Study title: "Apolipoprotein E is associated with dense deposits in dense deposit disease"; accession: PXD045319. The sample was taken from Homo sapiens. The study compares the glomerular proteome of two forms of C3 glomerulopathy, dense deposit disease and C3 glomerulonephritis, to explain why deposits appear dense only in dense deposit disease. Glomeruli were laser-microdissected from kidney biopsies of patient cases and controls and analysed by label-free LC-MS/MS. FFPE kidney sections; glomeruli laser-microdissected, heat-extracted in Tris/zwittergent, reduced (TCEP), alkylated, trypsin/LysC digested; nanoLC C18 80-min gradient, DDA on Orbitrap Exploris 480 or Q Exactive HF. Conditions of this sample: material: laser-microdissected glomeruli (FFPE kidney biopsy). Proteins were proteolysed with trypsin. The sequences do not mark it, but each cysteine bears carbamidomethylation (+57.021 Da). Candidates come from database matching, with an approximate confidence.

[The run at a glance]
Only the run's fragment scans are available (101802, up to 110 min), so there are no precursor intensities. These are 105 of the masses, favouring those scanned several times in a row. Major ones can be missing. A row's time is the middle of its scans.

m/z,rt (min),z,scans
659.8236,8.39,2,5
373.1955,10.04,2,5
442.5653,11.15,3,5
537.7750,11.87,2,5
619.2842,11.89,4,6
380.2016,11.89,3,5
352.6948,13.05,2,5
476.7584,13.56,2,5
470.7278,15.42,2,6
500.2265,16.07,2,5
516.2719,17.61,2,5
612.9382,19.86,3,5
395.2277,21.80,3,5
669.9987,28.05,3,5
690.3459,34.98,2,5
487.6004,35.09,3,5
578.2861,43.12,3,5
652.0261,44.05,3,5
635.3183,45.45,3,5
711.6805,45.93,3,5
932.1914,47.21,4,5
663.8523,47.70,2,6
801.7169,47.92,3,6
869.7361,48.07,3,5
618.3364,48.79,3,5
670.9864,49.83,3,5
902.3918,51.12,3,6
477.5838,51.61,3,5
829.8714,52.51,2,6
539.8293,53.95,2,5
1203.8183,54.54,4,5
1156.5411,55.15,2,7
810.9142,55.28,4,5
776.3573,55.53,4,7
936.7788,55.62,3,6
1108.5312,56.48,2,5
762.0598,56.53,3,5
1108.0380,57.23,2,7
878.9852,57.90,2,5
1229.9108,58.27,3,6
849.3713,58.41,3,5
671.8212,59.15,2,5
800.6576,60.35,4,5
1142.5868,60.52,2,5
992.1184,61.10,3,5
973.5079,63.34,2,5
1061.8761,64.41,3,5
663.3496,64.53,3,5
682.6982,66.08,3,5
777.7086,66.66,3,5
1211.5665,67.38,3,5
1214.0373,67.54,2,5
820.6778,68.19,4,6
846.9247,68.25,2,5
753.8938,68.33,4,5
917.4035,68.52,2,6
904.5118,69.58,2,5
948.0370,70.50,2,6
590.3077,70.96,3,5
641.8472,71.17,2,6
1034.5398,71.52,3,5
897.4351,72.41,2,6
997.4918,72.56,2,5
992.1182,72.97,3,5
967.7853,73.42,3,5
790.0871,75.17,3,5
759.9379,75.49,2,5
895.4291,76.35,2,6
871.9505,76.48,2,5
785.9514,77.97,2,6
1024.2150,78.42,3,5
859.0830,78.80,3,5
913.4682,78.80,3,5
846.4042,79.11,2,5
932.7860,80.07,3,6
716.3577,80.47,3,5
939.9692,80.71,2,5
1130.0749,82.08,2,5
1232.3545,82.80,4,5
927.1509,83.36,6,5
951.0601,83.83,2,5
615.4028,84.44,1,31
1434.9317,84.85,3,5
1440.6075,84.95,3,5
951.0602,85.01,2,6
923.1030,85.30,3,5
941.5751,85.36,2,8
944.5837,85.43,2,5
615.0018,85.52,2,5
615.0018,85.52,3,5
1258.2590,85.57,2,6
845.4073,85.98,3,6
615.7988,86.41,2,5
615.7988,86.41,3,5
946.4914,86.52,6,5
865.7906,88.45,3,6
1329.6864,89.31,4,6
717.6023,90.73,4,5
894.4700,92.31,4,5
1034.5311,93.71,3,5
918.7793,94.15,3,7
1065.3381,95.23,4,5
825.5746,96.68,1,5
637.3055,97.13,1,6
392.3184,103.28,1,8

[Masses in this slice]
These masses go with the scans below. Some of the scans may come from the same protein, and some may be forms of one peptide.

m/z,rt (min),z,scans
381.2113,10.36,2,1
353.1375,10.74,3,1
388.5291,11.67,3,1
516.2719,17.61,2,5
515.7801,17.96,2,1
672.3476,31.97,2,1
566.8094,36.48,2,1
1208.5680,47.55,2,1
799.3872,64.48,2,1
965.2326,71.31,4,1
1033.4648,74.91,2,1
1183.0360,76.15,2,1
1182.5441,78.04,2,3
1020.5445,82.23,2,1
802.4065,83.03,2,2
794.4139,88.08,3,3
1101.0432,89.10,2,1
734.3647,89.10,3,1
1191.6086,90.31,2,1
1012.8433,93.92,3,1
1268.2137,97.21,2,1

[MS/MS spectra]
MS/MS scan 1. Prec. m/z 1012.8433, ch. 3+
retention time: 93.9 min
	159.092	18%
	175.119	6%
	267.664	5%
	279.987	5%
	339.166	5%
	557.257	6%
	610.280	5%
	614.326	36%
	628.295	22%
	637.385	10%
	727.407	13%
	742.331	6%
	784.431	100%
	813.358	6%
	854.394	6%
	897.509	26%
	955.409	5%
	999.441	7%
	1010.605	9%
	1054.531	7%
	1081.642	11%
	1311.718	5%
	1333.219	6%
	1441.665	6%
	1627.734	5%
Suggested sequence: EAGVEAAPETVEADAWVTEALLGLPAAAER (0.90)
Protein: KN motif and ankyrin repeat domain-containing protein 3 (KANK3, Q6NY19)
Matched peaks: 784.431 [y8] | 614.326 [y6] | 897.509 [y9] | 628.295 [b7] | 159.092 [immonium W] | 727.407 [y7] | 1081.642 [y11] | 1010.605 [y10] | 175.119 [y1] | 557.257 [b6] | 854.394 [b9] | 339.166 [b4-H2O] | 1311.718 [y13] | 610.280 [b7-H2O]

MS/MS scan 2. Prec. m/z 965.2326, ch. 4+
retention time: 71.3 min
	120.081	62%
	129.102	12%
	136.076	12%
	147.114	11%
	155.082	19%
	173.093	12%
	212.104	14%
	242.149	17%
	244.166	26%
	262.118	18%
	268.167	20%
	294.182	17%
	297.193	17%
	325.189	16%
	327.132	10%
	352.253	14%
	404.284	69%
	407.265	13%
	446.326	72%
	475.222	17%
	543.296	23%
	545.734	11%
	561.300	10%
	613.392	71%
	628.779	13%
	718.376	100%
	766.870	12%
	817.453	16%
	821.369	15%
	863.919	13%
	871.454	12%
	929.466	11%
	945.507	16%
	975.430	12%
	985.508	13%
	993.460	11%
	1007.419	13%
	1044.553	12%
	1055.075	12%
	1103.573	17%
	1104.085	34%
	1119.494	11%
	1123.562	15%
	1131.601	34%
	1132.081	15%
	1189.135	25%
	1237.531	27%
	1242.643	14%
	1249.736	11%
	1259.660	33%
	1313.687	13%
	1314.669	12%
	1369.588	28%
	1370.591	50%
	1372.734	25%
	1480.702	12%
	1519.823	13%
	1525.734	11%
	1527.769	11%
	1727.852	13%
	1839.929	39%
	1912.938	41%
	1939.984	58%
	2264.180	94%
Suggested sequence: DPNPM[Oxidation]HIDATFNIIGPGIVLSNPDRPCHQIDLFK (0.90)
Protein: Glycine amidinotransferase, mitochondrial (GATM, P50440)
Matched peaks: 120.081 [immonium F] | 1839.929 [y15] | 1369.588 [b12] | 1237.531 [b11-H2O] | 268.167 [internal IGP] | 294.182 [y2] | 1103.573 [y19²⁺] | 325.189 [internal IGPG] | 821.369 [b7] | 1132.081 [y20²⁺] | 1123.562 [y20-NH3²⁺] | 212.104 [internal GPG] | 1007.419 [b9] | 863.919 [y14²⁺] | 407.265 [y3] | 1313.687 [y10] | 129.102 [y1-H2O] | 545.734 [b10-H2O²⁺] | 1525.734 [y12] | 147.114 [y1] | 327.132 [b3]

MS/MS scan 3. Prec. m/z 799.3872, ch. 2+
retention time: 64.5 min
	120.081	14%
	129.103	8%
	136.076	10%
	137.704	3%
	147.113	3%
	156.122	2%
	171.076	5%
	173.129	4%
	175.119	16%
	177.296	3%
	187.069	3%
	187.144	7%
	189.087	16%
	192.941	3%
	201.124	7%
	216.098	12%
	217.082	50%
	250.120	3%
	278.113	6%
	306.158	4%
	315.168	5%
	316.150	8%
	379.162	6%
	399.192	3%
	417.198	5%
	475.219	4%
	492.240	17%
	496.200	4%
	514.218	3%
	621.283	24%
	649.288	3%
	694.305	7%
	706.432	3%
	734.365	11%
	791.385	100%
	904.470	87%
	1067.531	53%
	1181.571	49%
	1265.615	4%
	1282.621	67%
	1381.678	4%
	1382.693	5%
Suggested sequence: SQ[Deamidated]VTNYLGIEWMR (0.98)
Protein: Glycine amidinotransferase, mitochondrial (GATM, P50440)
Matched peaks: 791.385 [y6] | 904.470 [y7] | 1282.621 [y10] | 1067.531 [y8] | 217.082 [b2] | 1181.571 [y9] | 621.283 [y4] | 492.240 [y3] | 189.087 [a2] | 175.119 [y1] | 216.098 [internal TN] | 734.365 [y5] | 136.076 [immonium Y] | 316.150 [b3] | 201.124 [internal VT] | 694.305 [b6] | 278.113 [internal NY] | 379.162 [internal TNY] | 1382.693 [y11 isotope] | 417.198 [b4] | 315.168 [internal VTN] | 173.129 [internal VT-CO] | 1381.678 [y11] | 306.158 [y2] | 399.192 [b4-H2O] | 514.218 [b5-NH3] | 250.120 [internal NY-CO]

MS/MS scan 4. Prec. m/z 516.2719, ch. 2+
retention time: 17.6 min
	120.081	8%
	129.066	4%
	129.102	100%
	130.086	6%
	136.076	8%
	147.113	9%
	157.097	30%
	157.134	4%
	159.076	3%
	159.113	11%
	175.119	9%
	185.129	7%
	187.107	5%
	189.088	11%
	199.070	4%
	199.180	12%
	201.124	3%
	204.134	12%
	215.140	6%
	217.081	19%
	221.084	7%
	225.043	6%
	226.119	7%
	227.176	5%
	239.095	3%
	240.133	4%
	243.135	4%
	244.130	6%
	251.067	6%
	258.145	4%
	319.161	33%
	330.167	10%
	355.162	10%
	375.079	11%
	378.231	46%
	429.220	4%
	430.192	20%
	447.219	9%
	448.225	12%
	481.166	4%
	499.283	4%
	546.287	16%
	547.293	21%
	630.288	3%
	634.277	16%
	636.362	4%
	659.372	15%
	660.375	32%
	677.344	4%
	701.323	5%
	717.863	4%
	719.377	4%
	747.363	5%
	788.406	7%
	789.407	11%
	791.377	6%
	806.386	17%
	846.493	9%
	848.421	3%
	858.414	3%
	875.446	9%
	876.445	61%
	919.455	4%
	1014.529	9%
Suggested sequence: GVSEIVQN[Deamidated]GK (0.99)
Protein: Fatty acid-binding protein, liver (FABP1, P07148)
Matched peaks: 129.102 [a2] | 319.161 [y3] | 157.097 [b2] | 430.192 [y4-NH3] | 546.287 [y5] | 659.372 [y6] | 204.134 [y2] | 330.167 [internal SEI] | 355.162 [b4-H2O] | 875.446 [y8] | 147.113 [y1] | 447.219 [y4] | 226.119 [b3-H2O] | 244.130 [b3] | 130.086 [y1-NH3] | 187.107 [y2-NH3] | 429.220 [y8-H2O²⁺] | 858.414 [y8-NH3]

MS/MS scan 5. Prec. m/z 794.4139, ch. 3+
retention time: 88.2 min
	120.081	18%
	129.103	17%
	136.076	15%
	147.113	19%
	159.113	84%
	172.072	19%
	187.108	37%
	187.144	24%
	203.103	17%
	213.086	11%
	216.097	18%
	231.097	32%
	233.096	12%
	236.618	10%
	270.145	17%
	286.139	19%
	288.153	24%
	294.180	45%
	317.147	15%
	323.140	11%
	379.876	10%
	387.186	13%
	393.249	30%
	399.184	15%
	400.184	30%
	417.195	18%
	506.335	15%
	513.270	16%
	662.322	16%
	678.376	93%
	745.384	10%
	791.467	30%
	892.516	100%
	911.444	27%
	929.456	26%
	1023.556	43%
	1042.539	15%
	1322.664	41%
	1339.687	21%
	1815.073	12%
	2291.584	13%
Suggested sequence: SVTELNGDIITNTMTLGDIVFK (0.99)
Protein: Fatty acid-binding protein, liver (FABP1, P07148) (or a close relative)
Matched peaks: 892.516 [y8] | 678.376 [y6] | 159.113 [a2] | 294.180 [y2] | 1023.556 [y9] | 1322.664 [y12-NH3] | 187.108 [b2] | 231.097 [internal TE] | 791.467 [y7] | 393.249 [y3] | 400.184 [internal LNGD] | 911.444 [b9-H2O] | 929.456 [b9] | 288.153 [b3] | 1339.687 [y12] | 147.113 [y1] | 172.072 [internal NG] | 286.139 [internal GDI] | 417.195 [b4] | 216.097 [internal TN] | 120.081 [immonium F] | 203.103 [internal TE-CO] | 270.145 [b3-H2O] | 129.103 [y1-H2O] | 399.184 [b4-H2O] | 317.147 [internal TNT] | 1042.539 [b10] | 506.335 [y4] | 387.186 [internal TLGD] | 233.096 [internal TM] | 213.086 [internal TE-H2O]

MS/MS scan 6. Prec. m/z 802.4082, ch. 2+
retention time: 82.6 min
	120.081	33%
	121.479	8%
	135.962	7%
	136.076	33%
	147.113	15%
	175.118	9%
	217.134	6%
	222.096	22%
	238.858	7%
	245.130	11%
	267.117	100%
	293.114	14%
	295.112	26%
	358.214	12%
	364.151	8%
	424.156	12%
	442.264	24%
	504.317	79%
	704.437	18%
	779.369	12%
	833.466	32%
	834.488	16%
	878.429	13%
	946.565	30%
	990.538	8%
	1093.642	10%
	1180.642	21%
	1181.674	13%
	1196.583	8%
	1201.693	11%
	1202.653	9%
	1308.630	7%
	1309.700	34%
Suggested sequence: MYESFIESLPFLK (0.99)
Protein: cAMP-dependent protein kinase type II-beta regulatory subunit (PRKAR2B, P31323)
Matched peaks: 267.117 [a2] | 504.317 [y4] | 1309.700 [y11] | 136.076 [immonium Y] | 120.081 [immonium F] | 833.466 [y7] | 946.565 [y8] | 295.112 [b2] | 1180.642 [y10] | 704.437 [y6] | 147.113 [y1] | 293.114 [internal YE] | 358.214 [internal LPF] | 424.156 [b3] | 245.130 [internal PF] | 1093.642 [y9] | 364.151 [internal ESF] | 217.134 [internal PF-CO]

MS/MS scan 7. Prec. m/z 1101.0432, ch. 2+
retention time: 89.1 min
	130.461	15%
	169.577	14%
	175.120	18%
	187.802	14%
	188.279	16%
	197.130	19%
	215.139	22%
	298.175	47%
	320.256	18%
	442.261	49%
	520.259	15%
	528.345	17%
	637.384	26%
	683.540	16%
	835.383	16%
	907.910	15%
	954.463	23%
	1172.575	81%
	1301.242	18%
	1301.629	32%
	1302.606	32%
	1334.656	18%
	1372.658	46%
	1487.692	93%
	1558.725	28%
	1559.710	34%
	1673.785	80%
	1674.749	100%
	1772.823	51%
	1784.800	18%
Suggested sequence: LTTLVDADAEAFTAYLEAMR (0.99)
Protein: Formimidoyltransferase-cyclodeaminase (FTCD, O95954)
Matched peaks: 1487.692 [y13] | 1172.575 [y10] | 1772.823 [y16] | 298.175 [b3-H2O] | 1372.658 [y12] | 1301.629 [y11] | 1558.725 [y14] | 954.463 [y8] | 215.139 [b2] | 197.130 [b2-H2O] | 175.120 [y1] | 528.345 [b5]

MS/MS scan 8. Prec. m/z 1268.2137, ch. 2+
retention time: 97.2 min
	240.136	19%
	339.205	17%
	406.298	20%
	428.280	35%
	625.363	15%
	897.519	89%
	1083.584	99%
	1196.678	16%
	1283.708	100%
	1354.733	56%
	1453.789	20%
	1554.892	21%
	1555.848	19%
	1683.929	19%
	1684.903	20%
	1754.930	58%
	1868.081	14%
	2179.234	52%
Suggested sequence: AVSVPLTLAETVASLWPALQELAR (0.90)
Protein: Formimidoyltransferase-cyclodeaminase (FTCD, O95954)
Matched peaks: 1283.708 [y11] | 1083.584 [y9] | 897.519 [y8] | 1754.930 [y16] | 1354.733 [y12] | 2179.234 [y20] | 1554.892 [y14] | 1453.789 [y13] | 240.136 [b3-H2O] | 1683.929 [y15] | 339.205 [b4-H2O] | 1196.678 [y10]

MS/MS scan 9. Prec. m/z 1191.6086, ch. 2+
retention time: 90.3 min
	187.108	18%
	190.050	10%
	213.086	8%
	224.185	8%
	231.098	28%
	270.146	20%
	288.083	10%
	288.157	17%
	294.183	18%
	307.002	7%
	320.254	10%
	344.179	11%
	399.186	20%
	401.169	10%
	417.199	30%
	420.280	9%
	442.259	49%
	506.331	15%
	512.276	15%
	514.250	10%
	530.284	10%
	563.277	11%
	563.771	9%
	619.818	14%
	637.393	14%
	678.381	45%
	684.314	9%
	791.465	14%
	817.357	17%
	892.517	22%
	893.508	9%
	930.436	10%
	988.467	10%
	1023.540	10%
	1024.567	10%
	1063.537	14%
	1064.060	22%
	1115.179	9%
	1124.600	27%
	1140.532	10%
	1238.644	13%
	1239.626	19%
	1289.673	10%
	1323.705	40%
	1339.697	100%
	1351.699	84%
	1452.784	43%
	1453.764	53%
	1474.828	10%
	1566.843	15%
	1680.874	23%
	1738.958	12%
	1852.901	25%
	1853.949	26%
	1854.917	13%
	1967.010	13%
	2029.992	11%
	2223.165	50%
Compared with scan 5, this peptide measures about 0.98 Da heavier. The peaks in common include scan 5's b4, y2, y4, y6, y7, y8, y9 and y12. Moved by the same mass: that scan's b9 to 930.436.
Suggested sequence: SVTELN[Deamidated]GDIITNTMTLGDIVFK (0.95)
Protein: Fatty acid-binding protein, liver (FABP1, P07148) (or a close relative)
Matched peaks: 1339.697 [y12] | 678.381 [y6] | 1452.784 [y13] | 417.199 [b4] | 231.098 [internal TE] | 1124.600 [y10] | 1852.901 [y17] | 1680.874 [y15] | 892.517 [y8] | 270.146 [b3-H2O] | 399.186 [b4-H2O] | 294.183 [y2] | 187.108 [b2] | 288.157 [b3] | 817.357 [b8] | 506.331 [y4] | 512.276 [b5-H2O] | 619.818 [y11²⁺] | 791.465 [y7] | 1238.644 [y11] | 344.179 [internal TEL] | 401.169 [internal LN[Deamidated]GD] | 1023.540 [y9] | 530.284 [b5] | 930.436 [b9] | 288.083 [internal N[Deamidated]GD] | 684.314 [b7-H2O] | 213.086 [internal TE-H2O]

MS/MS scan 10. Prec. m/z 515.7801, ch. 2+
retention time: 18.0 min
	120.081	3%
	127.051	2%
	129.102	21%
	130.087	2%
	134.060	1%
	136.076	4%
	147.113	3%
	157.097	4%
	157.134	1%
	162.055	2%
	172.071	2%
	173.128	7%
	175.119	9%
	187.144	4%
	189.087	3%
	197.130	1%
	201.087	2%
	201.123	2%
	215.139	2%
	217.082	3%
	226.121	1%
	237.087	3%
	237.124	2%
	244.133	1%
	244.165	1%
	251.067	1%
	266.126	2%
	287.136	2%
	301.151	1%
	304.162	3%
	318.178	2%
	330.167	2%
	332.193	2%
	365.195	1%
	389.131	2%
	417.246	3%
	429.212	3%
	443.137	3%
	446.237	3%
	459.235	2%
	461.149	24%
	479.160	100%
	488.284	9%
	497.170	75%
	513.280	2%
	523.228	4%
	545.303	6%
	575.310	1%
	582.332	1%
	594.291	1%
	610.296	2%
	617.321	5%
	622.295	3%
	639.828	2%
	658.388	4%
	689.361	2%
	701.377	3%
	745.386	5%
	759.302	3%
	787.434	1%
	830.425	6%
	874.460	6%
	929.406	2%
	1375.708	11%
Compared with scan 4, the neutral mass is about 0.98 Da lighter. Shared peaks include scan 4's b2, b3 and y1. Shifted by that mass: scan 4's y3 to 318.178, y4 to 446.237, y5 to 545.303, y6 to 658.388, y8 to 874.460.
Suggested sequence: GVSEIVQNGK (0.90)
Protein: Fatty acid-binding protein, liver (FABP1, P07148)
Matched peaks: 129.102 [a2] | 874.460 [y8] | 545.303 [y5] | 658.388 [y6] | 157.097 [b2] | 429.212 [y4-NH3] | 446.237 [y4] | 147.113 [y1] | 318.178 [y3] | 130.087 [y1-NH3] | 226.121 [b3-H2O] | 787.434 [y7] | 301.151 [y3-NH3] | 244.133 [b3]

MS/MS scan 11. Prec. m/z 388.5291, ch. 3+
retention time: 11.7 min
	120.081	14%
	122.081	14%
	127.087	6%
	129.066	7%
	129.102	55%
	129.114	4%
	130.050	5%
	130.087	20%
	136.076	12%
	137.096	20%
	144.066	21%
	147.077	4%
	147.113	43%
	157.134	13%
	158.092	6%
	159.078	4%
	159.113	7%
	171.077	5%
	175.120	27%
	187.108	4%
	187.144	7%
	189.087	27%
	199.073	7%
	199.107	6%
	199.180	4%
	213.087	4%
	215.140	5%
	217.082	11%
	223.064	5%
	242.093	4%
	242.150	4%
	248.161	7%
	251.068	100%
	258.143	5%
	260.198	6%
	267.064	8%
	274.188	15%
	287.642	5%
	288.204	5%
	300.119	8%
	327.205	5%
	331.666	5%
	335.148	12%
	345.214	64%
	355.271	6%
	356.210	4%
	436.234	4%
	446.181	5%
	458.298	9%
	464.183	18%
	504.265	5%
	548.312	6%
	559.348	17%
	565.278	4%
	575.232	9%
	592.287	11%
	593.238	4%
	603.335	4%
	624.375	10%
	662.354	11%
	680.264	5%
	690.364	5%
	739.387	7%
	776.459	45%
Suggested sequence: KLLESEECR (0.90)
Protein: Keratin, type II cytoskeletal 71 (KRT71, Q3SY84) (or a close relative), a common contaminant
Matched peaks: 175.120 [y1] | 464.183 [y3] | 335.148 [y2] | 575.232 [y4-H2O] | 158.092 [y1-NH3] | 355.271 [b3] | 446.181 [y3-H2O] | 680.264 [y5] | 129.114 [immonium R] | 593.238 [y4]

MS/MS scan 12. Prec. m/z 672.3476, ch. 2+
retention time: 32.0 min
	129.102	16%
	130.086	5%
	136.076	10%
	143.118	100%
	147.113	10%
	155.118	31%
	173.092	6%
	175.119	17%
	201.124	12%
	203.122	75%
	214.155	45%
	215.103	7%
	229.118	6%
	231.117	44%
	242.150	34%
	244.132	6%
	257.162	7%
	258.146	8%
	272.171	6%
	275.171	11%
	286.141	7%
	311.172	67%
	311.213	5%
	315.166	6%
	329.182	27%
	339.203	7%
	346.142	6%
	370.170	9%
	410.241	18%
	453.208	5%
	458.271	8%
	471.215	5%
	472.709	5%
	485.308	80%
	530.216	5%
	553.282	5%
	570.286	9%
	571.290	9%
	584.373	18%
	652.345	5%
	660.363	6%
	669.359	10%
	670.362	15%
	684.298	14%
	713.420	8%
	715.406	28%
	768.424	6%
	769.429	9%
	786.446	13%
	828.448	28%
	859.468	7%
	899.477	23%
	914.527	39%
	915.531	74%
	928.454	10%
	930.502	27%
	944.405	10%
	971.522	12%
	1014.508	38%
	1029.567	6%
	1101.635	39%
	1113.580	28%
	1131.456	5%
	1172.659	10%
Suggested sequence: VMVDAN[Deamidated]EVPIQK (0.99)
Protein: Glycine amidinotransferase, mitochondrial (GATM, P50440)
Matched peaks: 485.308 [y4] | 203.122 [a2] | 231.117 [b2] | 1014.508 [y9] | 828.448 [y7] | 1113.580 [y10] | 899.477 [y8] | 584.373 [y5] | 129.102 [y1-H2O] | 275.171 [y2] | 147.113 [y1] | 713.420 [y6] | 258.146 [y2-NH3] | 257.162 [y2-H2O] | 286.141 [internal VDA] | 339.203 [internal PIQ] | 346.142 [internal MVD] | 130.086 [y1-NH3]

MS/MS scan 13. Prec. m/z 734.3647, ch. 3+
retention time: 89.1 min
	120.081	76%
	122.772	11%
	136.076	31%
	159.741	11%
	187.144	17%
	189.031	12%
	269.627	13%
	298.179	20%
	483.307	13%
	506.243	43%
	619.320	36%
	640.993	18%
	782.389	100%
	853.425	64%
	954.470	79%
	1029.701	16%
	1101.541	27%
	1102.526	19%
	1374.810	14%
Suggested sequence: LTTLVDADAEAFTAYLEAMR (0.90)
Protein: Formimidoyltransferase-cyclodeaminase (FTCD, O95954)
Matched peaks: 782.389 [y6] | 954.470 [y8] | 120.081 [immonium F] | 853.425 [y7] | 506.243 [y4] | 619.320 [y5] | 136.076 [immonium Y] | 1101.541 [y9] | 298.179 [b3-H2O] | 187.144 [a2]

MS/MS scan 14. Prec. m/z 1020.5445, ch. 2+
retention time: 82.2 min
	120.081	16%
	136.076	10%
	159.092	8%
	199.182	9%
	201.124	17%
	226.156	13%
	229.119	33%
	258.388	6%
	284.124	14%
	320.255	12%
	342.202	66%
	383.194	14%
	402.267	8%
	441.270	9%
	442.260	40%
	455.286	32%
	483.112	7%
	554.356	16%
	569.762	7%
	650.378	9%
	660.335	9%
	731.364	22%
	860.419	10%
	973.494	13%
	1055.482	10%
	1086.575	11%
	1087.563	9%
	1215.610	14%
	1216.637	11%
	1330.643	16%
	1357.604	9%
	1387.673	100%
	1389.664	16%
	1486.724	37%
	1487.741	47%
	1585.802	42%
Suggested sequence: DILIVVGN[Deamidated]EIIEAPMAWR (0.99)
Protein: Glycine amidinotransferase, mitochondrial (GATM, P50440)
Matched peaks: 1387.673 [y12] | 342.202 [b3] | 1585.802 [y14] | 1486.724 [y13] | 229.119 [b2] | 455.286 [b4] | 731.364 [y6] | 201.124 [a2] | 554.356 [b5] | 1330.643 [y11] | 1215.610 [y10] | 973.494 [y8] | 1086.575 [y9] | 860.419 [y7] | 660.335 [y5] | 159.092 [immonium W]

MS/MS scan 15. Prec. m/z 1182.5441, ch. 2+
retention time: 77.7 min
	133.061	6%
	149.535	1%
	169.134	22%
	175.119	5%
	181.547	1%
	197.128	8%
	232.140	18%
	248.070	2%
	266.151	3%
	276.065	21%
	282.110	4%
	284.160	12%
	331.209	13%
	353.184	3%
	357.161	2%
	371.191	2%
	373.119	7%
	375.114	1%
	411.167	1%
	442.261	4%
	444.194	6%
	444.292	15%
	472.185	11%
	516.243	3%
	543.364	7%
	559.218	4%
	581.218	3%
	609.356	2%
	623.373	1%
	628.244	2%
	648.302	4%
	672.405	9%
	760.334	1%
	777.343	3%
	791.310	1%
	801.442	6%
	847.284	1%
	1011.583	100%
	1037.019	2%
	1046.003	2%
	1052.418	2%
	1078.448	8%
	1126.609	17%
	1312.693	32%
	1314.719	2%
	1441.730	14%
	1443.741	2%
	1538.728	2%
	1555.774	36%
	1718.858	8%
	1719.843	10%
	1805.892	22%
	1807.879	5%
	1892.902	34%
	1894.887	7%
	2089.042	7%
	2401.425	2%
Suggested sequence: DCPVSSYNEWDPLEEVIVGR (0.99)
Protein: Glycine amidinotransferase, mitochondrial (GATM, P50440)
Matched peaks: 1011.583 [y9] | 1555.774 [y13] | 1892.902 [y16] | 1312.693 [y11] | 169.134 [internal PV-CO] | 276.065 [b2] | 232.140 [y2] | 1126.609 [y10] | 444.292 [y4] | 1441.730 [y12] | 331.209 [y3] | 284.160 [internal PVS] | 472.185 [b4] | 672.405 [y6] | 197.128 [internal PV] | 2089.042 [y18] | 543.364 [y5] | 373.119 [b3] | 801.442 [y7] | 444.194 [a4] | 175.119 [y1] | 559.218 [b5] | 648.302 [internal PVSSYN] | 266.151 [internal PVS-H2O] | 371.191 [internal PVSS] | 248.070 [a2] | 357.161 [internal CPV] | 628.244 [b6-H2O] | 791.310 [b7-H2O]

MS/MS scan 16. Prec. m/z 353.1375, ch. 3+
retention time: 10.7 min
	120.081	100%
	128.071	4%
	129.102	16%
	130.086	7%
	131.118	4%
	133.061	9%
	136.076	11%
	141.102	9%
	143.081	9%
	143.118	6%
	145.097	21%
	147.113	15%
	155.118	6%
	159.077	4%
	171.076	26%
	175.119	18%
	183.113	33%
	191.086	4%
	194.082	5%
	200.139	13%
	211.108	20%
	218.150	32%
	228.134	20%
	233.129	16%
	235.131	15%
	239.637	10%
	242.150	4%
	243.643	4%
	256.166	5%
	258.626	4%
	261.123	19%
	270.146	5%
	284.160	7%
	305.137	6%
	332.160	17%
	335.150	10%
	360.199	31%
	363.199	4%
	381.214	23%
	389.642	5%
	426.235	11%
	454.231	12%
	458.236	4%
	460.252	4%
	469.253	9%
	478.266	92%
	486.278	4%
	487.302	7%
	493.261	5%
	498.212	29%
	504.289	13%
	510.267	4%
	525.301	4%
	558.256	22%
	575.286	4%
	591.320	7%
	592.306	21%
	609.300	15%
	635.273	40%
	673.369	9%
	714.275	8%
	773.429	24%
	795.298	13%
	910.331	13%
Suggested sequence: FDCHYCR (0.99)
Protein: Isoform 1 of Four and a half LIM domains protein 1 (FHL1, Q13642-1) (or a close relative)
Matched peaks: 120.081 [immonium F] | 635.273 [y4] | 498.212 [y3] | 175.119 [y1] | 910.331 [y6] | 795.298 [y5] | 136.076 [immonium Y] | 335.150 [y2] | 389.642 [y5-NH3²⁺]

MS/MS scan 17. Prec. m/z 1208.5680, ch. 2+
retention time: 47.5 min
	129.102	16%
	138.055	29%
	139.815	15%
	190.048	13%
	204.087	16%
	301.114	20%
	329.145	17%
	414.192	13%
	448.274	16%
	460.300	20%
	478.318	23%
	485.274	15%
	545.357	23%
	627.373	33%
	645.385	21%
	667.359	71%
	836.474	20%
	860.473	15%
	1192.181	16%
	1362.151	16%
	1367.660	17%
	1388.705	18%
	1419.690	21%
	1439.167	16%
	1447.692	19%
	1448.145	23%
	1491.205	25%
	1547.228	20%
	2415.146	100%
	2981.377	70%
Suggested sequence: unassigned

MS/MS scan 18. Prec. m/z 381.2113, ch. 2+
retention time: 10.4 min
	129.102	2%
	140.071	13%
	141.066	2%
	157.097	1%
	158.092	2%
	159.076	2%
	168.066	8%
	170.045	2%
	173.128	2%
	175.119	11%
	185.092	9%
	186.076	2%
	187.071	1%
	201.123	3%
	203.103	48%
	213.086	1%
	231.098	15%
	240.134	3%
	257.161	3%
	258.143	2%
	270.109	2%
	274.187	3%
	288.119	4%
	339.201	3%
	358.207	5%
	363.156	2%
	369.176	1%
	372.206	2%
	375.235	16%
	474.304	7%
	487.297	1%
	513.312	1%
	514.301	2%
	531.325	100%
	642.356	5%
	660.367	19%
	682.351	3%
Suggested sequence: TEGVTVR (0.99)
Protein: Glycine amidinotransferase, mitochondrial (GATM, P50440)
Matched peaks: 531.325 [y5] | 203.103 [a2] | 660.367 [y6] | 375.235 [y3] | 231.098 [b2] | 175.119 [y1] | 474.304 [y4] | 642.356 [y6-H2O] | 358.207 [y3-NH3] | 288.119 [b3] | 274.187 [y2] | 201.123 [internal VT] | 257.161 [y2-NH3] | 240.134 [internal GVT-H2O] | 258.143 [internal GVT] | 159.076 [internal EG-CO] | 173.128 [internal VT-CO] | 129.102 [internal GV-CO] | 270.109 [b3-H2O] | 372.206 [precursor-H2O²⁺] | 514.301 [y5-NH3] | 158.092 [y1-NH3] | 369.176 [b4-H2O] | 213.086 [b2-H2O] | 513.312 [y5-H2O] | 187.071 [internal EG] | 157.097 [internal GV]

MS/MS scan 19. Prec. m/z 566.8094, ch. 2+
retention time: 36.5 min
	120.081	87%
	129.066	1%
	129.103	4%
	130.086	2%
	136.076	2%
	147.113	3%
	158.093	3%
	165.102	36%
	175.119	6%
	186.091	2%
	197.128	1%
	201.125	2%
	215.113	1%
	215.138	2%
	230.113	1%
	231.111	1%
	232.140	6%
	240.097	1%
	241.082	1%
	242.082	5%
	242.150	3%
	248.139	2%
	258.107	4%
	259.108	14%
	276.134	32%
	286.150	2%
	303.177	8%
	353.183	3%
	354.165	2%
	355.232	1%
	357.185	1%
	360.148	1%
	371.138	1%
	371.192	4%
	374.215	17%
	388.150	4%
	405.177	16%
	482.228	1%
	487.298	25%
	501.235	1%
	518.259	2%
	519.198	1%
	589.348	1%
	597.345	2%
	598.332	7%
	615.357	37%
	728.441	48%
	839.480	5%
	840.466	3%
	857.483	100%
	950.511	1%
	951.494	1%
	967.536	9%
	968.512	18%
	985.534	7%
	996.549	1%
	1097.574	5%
Suggested sequence: FQELQLAAGR (0.99)
Protein: Keratin, type II cytoskeletal 71 (KRT71, Q3SY84) (or a close relative), a common contaminant
Matched peaks: 857.483 [y8] | 120.081 [immonium F] | 728.441 [y7] | 615.357 [y6] | 276.134 [b2] | 487.298 [y5] | 968.512 [y9-NH3] | 374.215 [y4] | 405.177 [b3] | 259.108 [b2-NH3] | 967.536 [y9-H2O] | 303.177 [y3] | 598.332 [y6-NH3] | 985.534 [y9] | 175.119 [y1] | 232.140 [y2] | 839.480 [y8-H2O] | 371.192 [internal QEL] | 388.150 [b3-NH3] | 258.107 [internal QE] | 242.150 [internal LQ] | 353.183 [internal QEL-H2O] | 158.093 [y1-NH3] | 248.139 [a2] | 286.150 [y3-NH3] | 518.259 [b4] | 240.097 [internal QE-H2O] | 230.113 [internal QE-CO] | 501.235 [b4-NH3] | 357.185 [y4-NH3] | 215.113 [y2-NH3] | 129.066 [internal AG] | 355.232 [internal LQL]

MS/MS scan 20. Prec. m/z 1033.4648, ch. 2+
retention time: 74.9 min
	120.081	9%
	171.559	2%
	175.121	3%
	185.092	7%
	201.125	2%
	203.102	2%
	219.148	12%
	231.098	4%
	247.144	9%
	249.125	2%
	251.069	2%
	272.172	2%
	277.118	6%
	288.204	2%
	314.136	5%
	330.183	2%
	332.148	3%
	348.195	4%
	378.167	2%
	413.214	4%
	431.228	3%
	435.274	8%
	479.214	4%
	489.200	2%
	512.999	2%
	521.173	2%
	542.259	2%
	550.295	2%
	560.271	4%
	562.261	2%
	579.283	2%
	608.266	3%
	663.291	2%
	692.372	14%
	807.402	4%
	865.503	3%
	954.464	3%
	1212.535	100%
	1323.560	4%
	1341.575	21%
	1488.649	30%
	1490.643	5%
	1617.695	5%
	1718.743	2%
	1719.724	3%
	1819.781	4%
Suggested sequence: unidentified

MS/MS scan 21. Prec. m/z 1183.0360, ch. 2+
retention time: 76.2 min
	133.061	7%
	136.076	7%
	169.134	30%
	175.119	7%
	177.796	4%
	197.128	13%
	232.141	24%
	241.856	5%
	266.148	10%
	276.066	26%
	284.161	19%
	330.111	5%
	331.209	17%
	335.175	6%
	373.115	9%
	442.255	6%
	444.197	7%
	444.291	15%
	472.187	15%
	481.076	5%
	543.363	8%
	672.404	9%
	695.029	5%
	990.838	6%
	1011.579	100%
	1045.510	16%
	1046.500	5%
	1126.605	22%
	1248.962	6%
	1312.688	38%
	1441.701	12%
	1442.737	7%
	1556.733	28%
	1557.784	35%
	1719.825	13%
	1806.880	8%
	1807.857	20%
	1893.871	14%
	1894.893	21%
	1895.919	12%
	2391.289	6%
Against scan 15, this peptide measures about 0.98 Da heavier. Recurring here: scan 15's y2, y3, y4, y5, y6, y9, y10 and y11. Moved by the same mass: scan 15's y13 to 1556.733, y16 to 1893.871.
Suggested sequence: DCPVSSYN[Deamidated]EWDPLEEVIVGR (0.80) / something unlisted (0.20)
Protein: Glycine amidinotransferase, mitochondrial (GATM, P50440), if the peptide is right
Matched peaks: 1011.579 [y9] | 1312.688 [y11] | 169.134 [internal PV-CO] | 1556.733 [y13] | 276.066 [b2] | 232.141 [y2] | 1126.605 [y10] | 284.161 [internal PVS] | 331.209 [y3] | 1045.510 [y18²⁺] | 472.187 [b4] | 444.291 [y4] | 1893.871 [y16] | 1719.825 [y14] | 197.128 [internal PV] | 266.148 [internal PVS-H2O] | 672.404 [y6] | 373.115 [b3] | 1806.880 [y15] | 543.363 [y5] | 136.076 [immonium Y] | 175.119 [y1]

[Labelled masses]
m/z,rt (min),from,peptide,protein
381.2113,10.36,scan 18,TEGVTVR,GATM
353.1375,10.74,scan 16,FDCHYCR,FHL1 (or a close relative)
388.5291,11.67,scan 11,KLLESEECR,"KRT71 (or a close relative), a contaminant"
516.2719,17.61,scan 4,GVSEIVQN[Deamidated]GK,FABP1
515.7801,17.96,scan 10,GVSEIVQNGK,FABP1
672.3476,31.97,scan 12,VMVDAN[Deamidated]EVPIQK,GATM
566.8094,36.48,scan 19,FQELQLAAGR,"KRT71 (or a close relative), a contaminant"
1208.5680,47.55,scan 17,unknown,-
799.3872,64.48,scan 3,SQ[Deamidated]VTNYLGIEWMR,GATM
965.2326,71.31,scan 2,DPNPM[Oxidation]HIDATFNIIGPGIVLSNPDRPCHQIDLFK,GATM
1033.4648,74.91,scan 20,unknown,-
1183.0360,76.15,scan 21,DCPVSSYN[Deamidated]EWDPLEEVIVGR (uncertain),"GATM, if the peptide is right"
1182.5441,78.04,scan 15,DCPVSSYNEWDPLEEVIVGR,GATM
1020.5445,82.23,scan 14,DILIVVGN[Deamidated]EIIEAPMAWR,GATM
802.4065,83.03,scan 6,MYESFIESLPFLK,PRKAR2B
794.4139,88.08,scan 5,SVTELNGDIITNTMTLGDIVFK,FABP1 (or a close relative)
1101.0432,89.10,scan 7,LTTLVDADAEAFTAYLEAMR,FTCD
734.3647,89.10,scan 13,LTTLVDADAEAFTAYLEAMR,FTCD
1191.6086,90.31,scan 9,SVTELN[Deamidated]GDIITNTMTLGDIVFK,FABP1 (or a close relative)
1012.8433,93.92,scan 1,EAGVEAAPETVEADAWVTEALLGLPAAAER,KANK3
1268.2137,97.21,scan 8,AVSVPLTLAETVASLWPALQELAR,FTCD

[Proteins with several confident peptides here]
- Scans 2, 3, 12, 14, 15 and 18: 6 peptides of Glycine amidinotransferase, mitochondrial (GATM, P50440). These scans cover residues 63-82, 136-142, 170-187, 270-282, 298-331 and 370-381 of its 423 residues. Scan 21 may belong here too.
- Scans 4, 5, 9 and 10: 2 peptides of Fatty acid-binding protein, liver (FABP1, P07148). These scans cover residues 37-46 and 100-121 of its 127 residues. 1 of the peptides could also come from a close relative.
- Scans 7, 8 and 13: 2 peptides of Formimidoyltransferase-cyclodeaminase (FTCD, O95954). These scans cover residues 405-424 and 447-470 of its 541 residues.
- Scans 11 and 19: 2 peptides of Keratin, type II cytoskeletal 71 (KRT71, Q3SY84), a common contaminant. These scans cover residues 327-336 and 434-442 of its 523 residues. Each could also come from a close relative.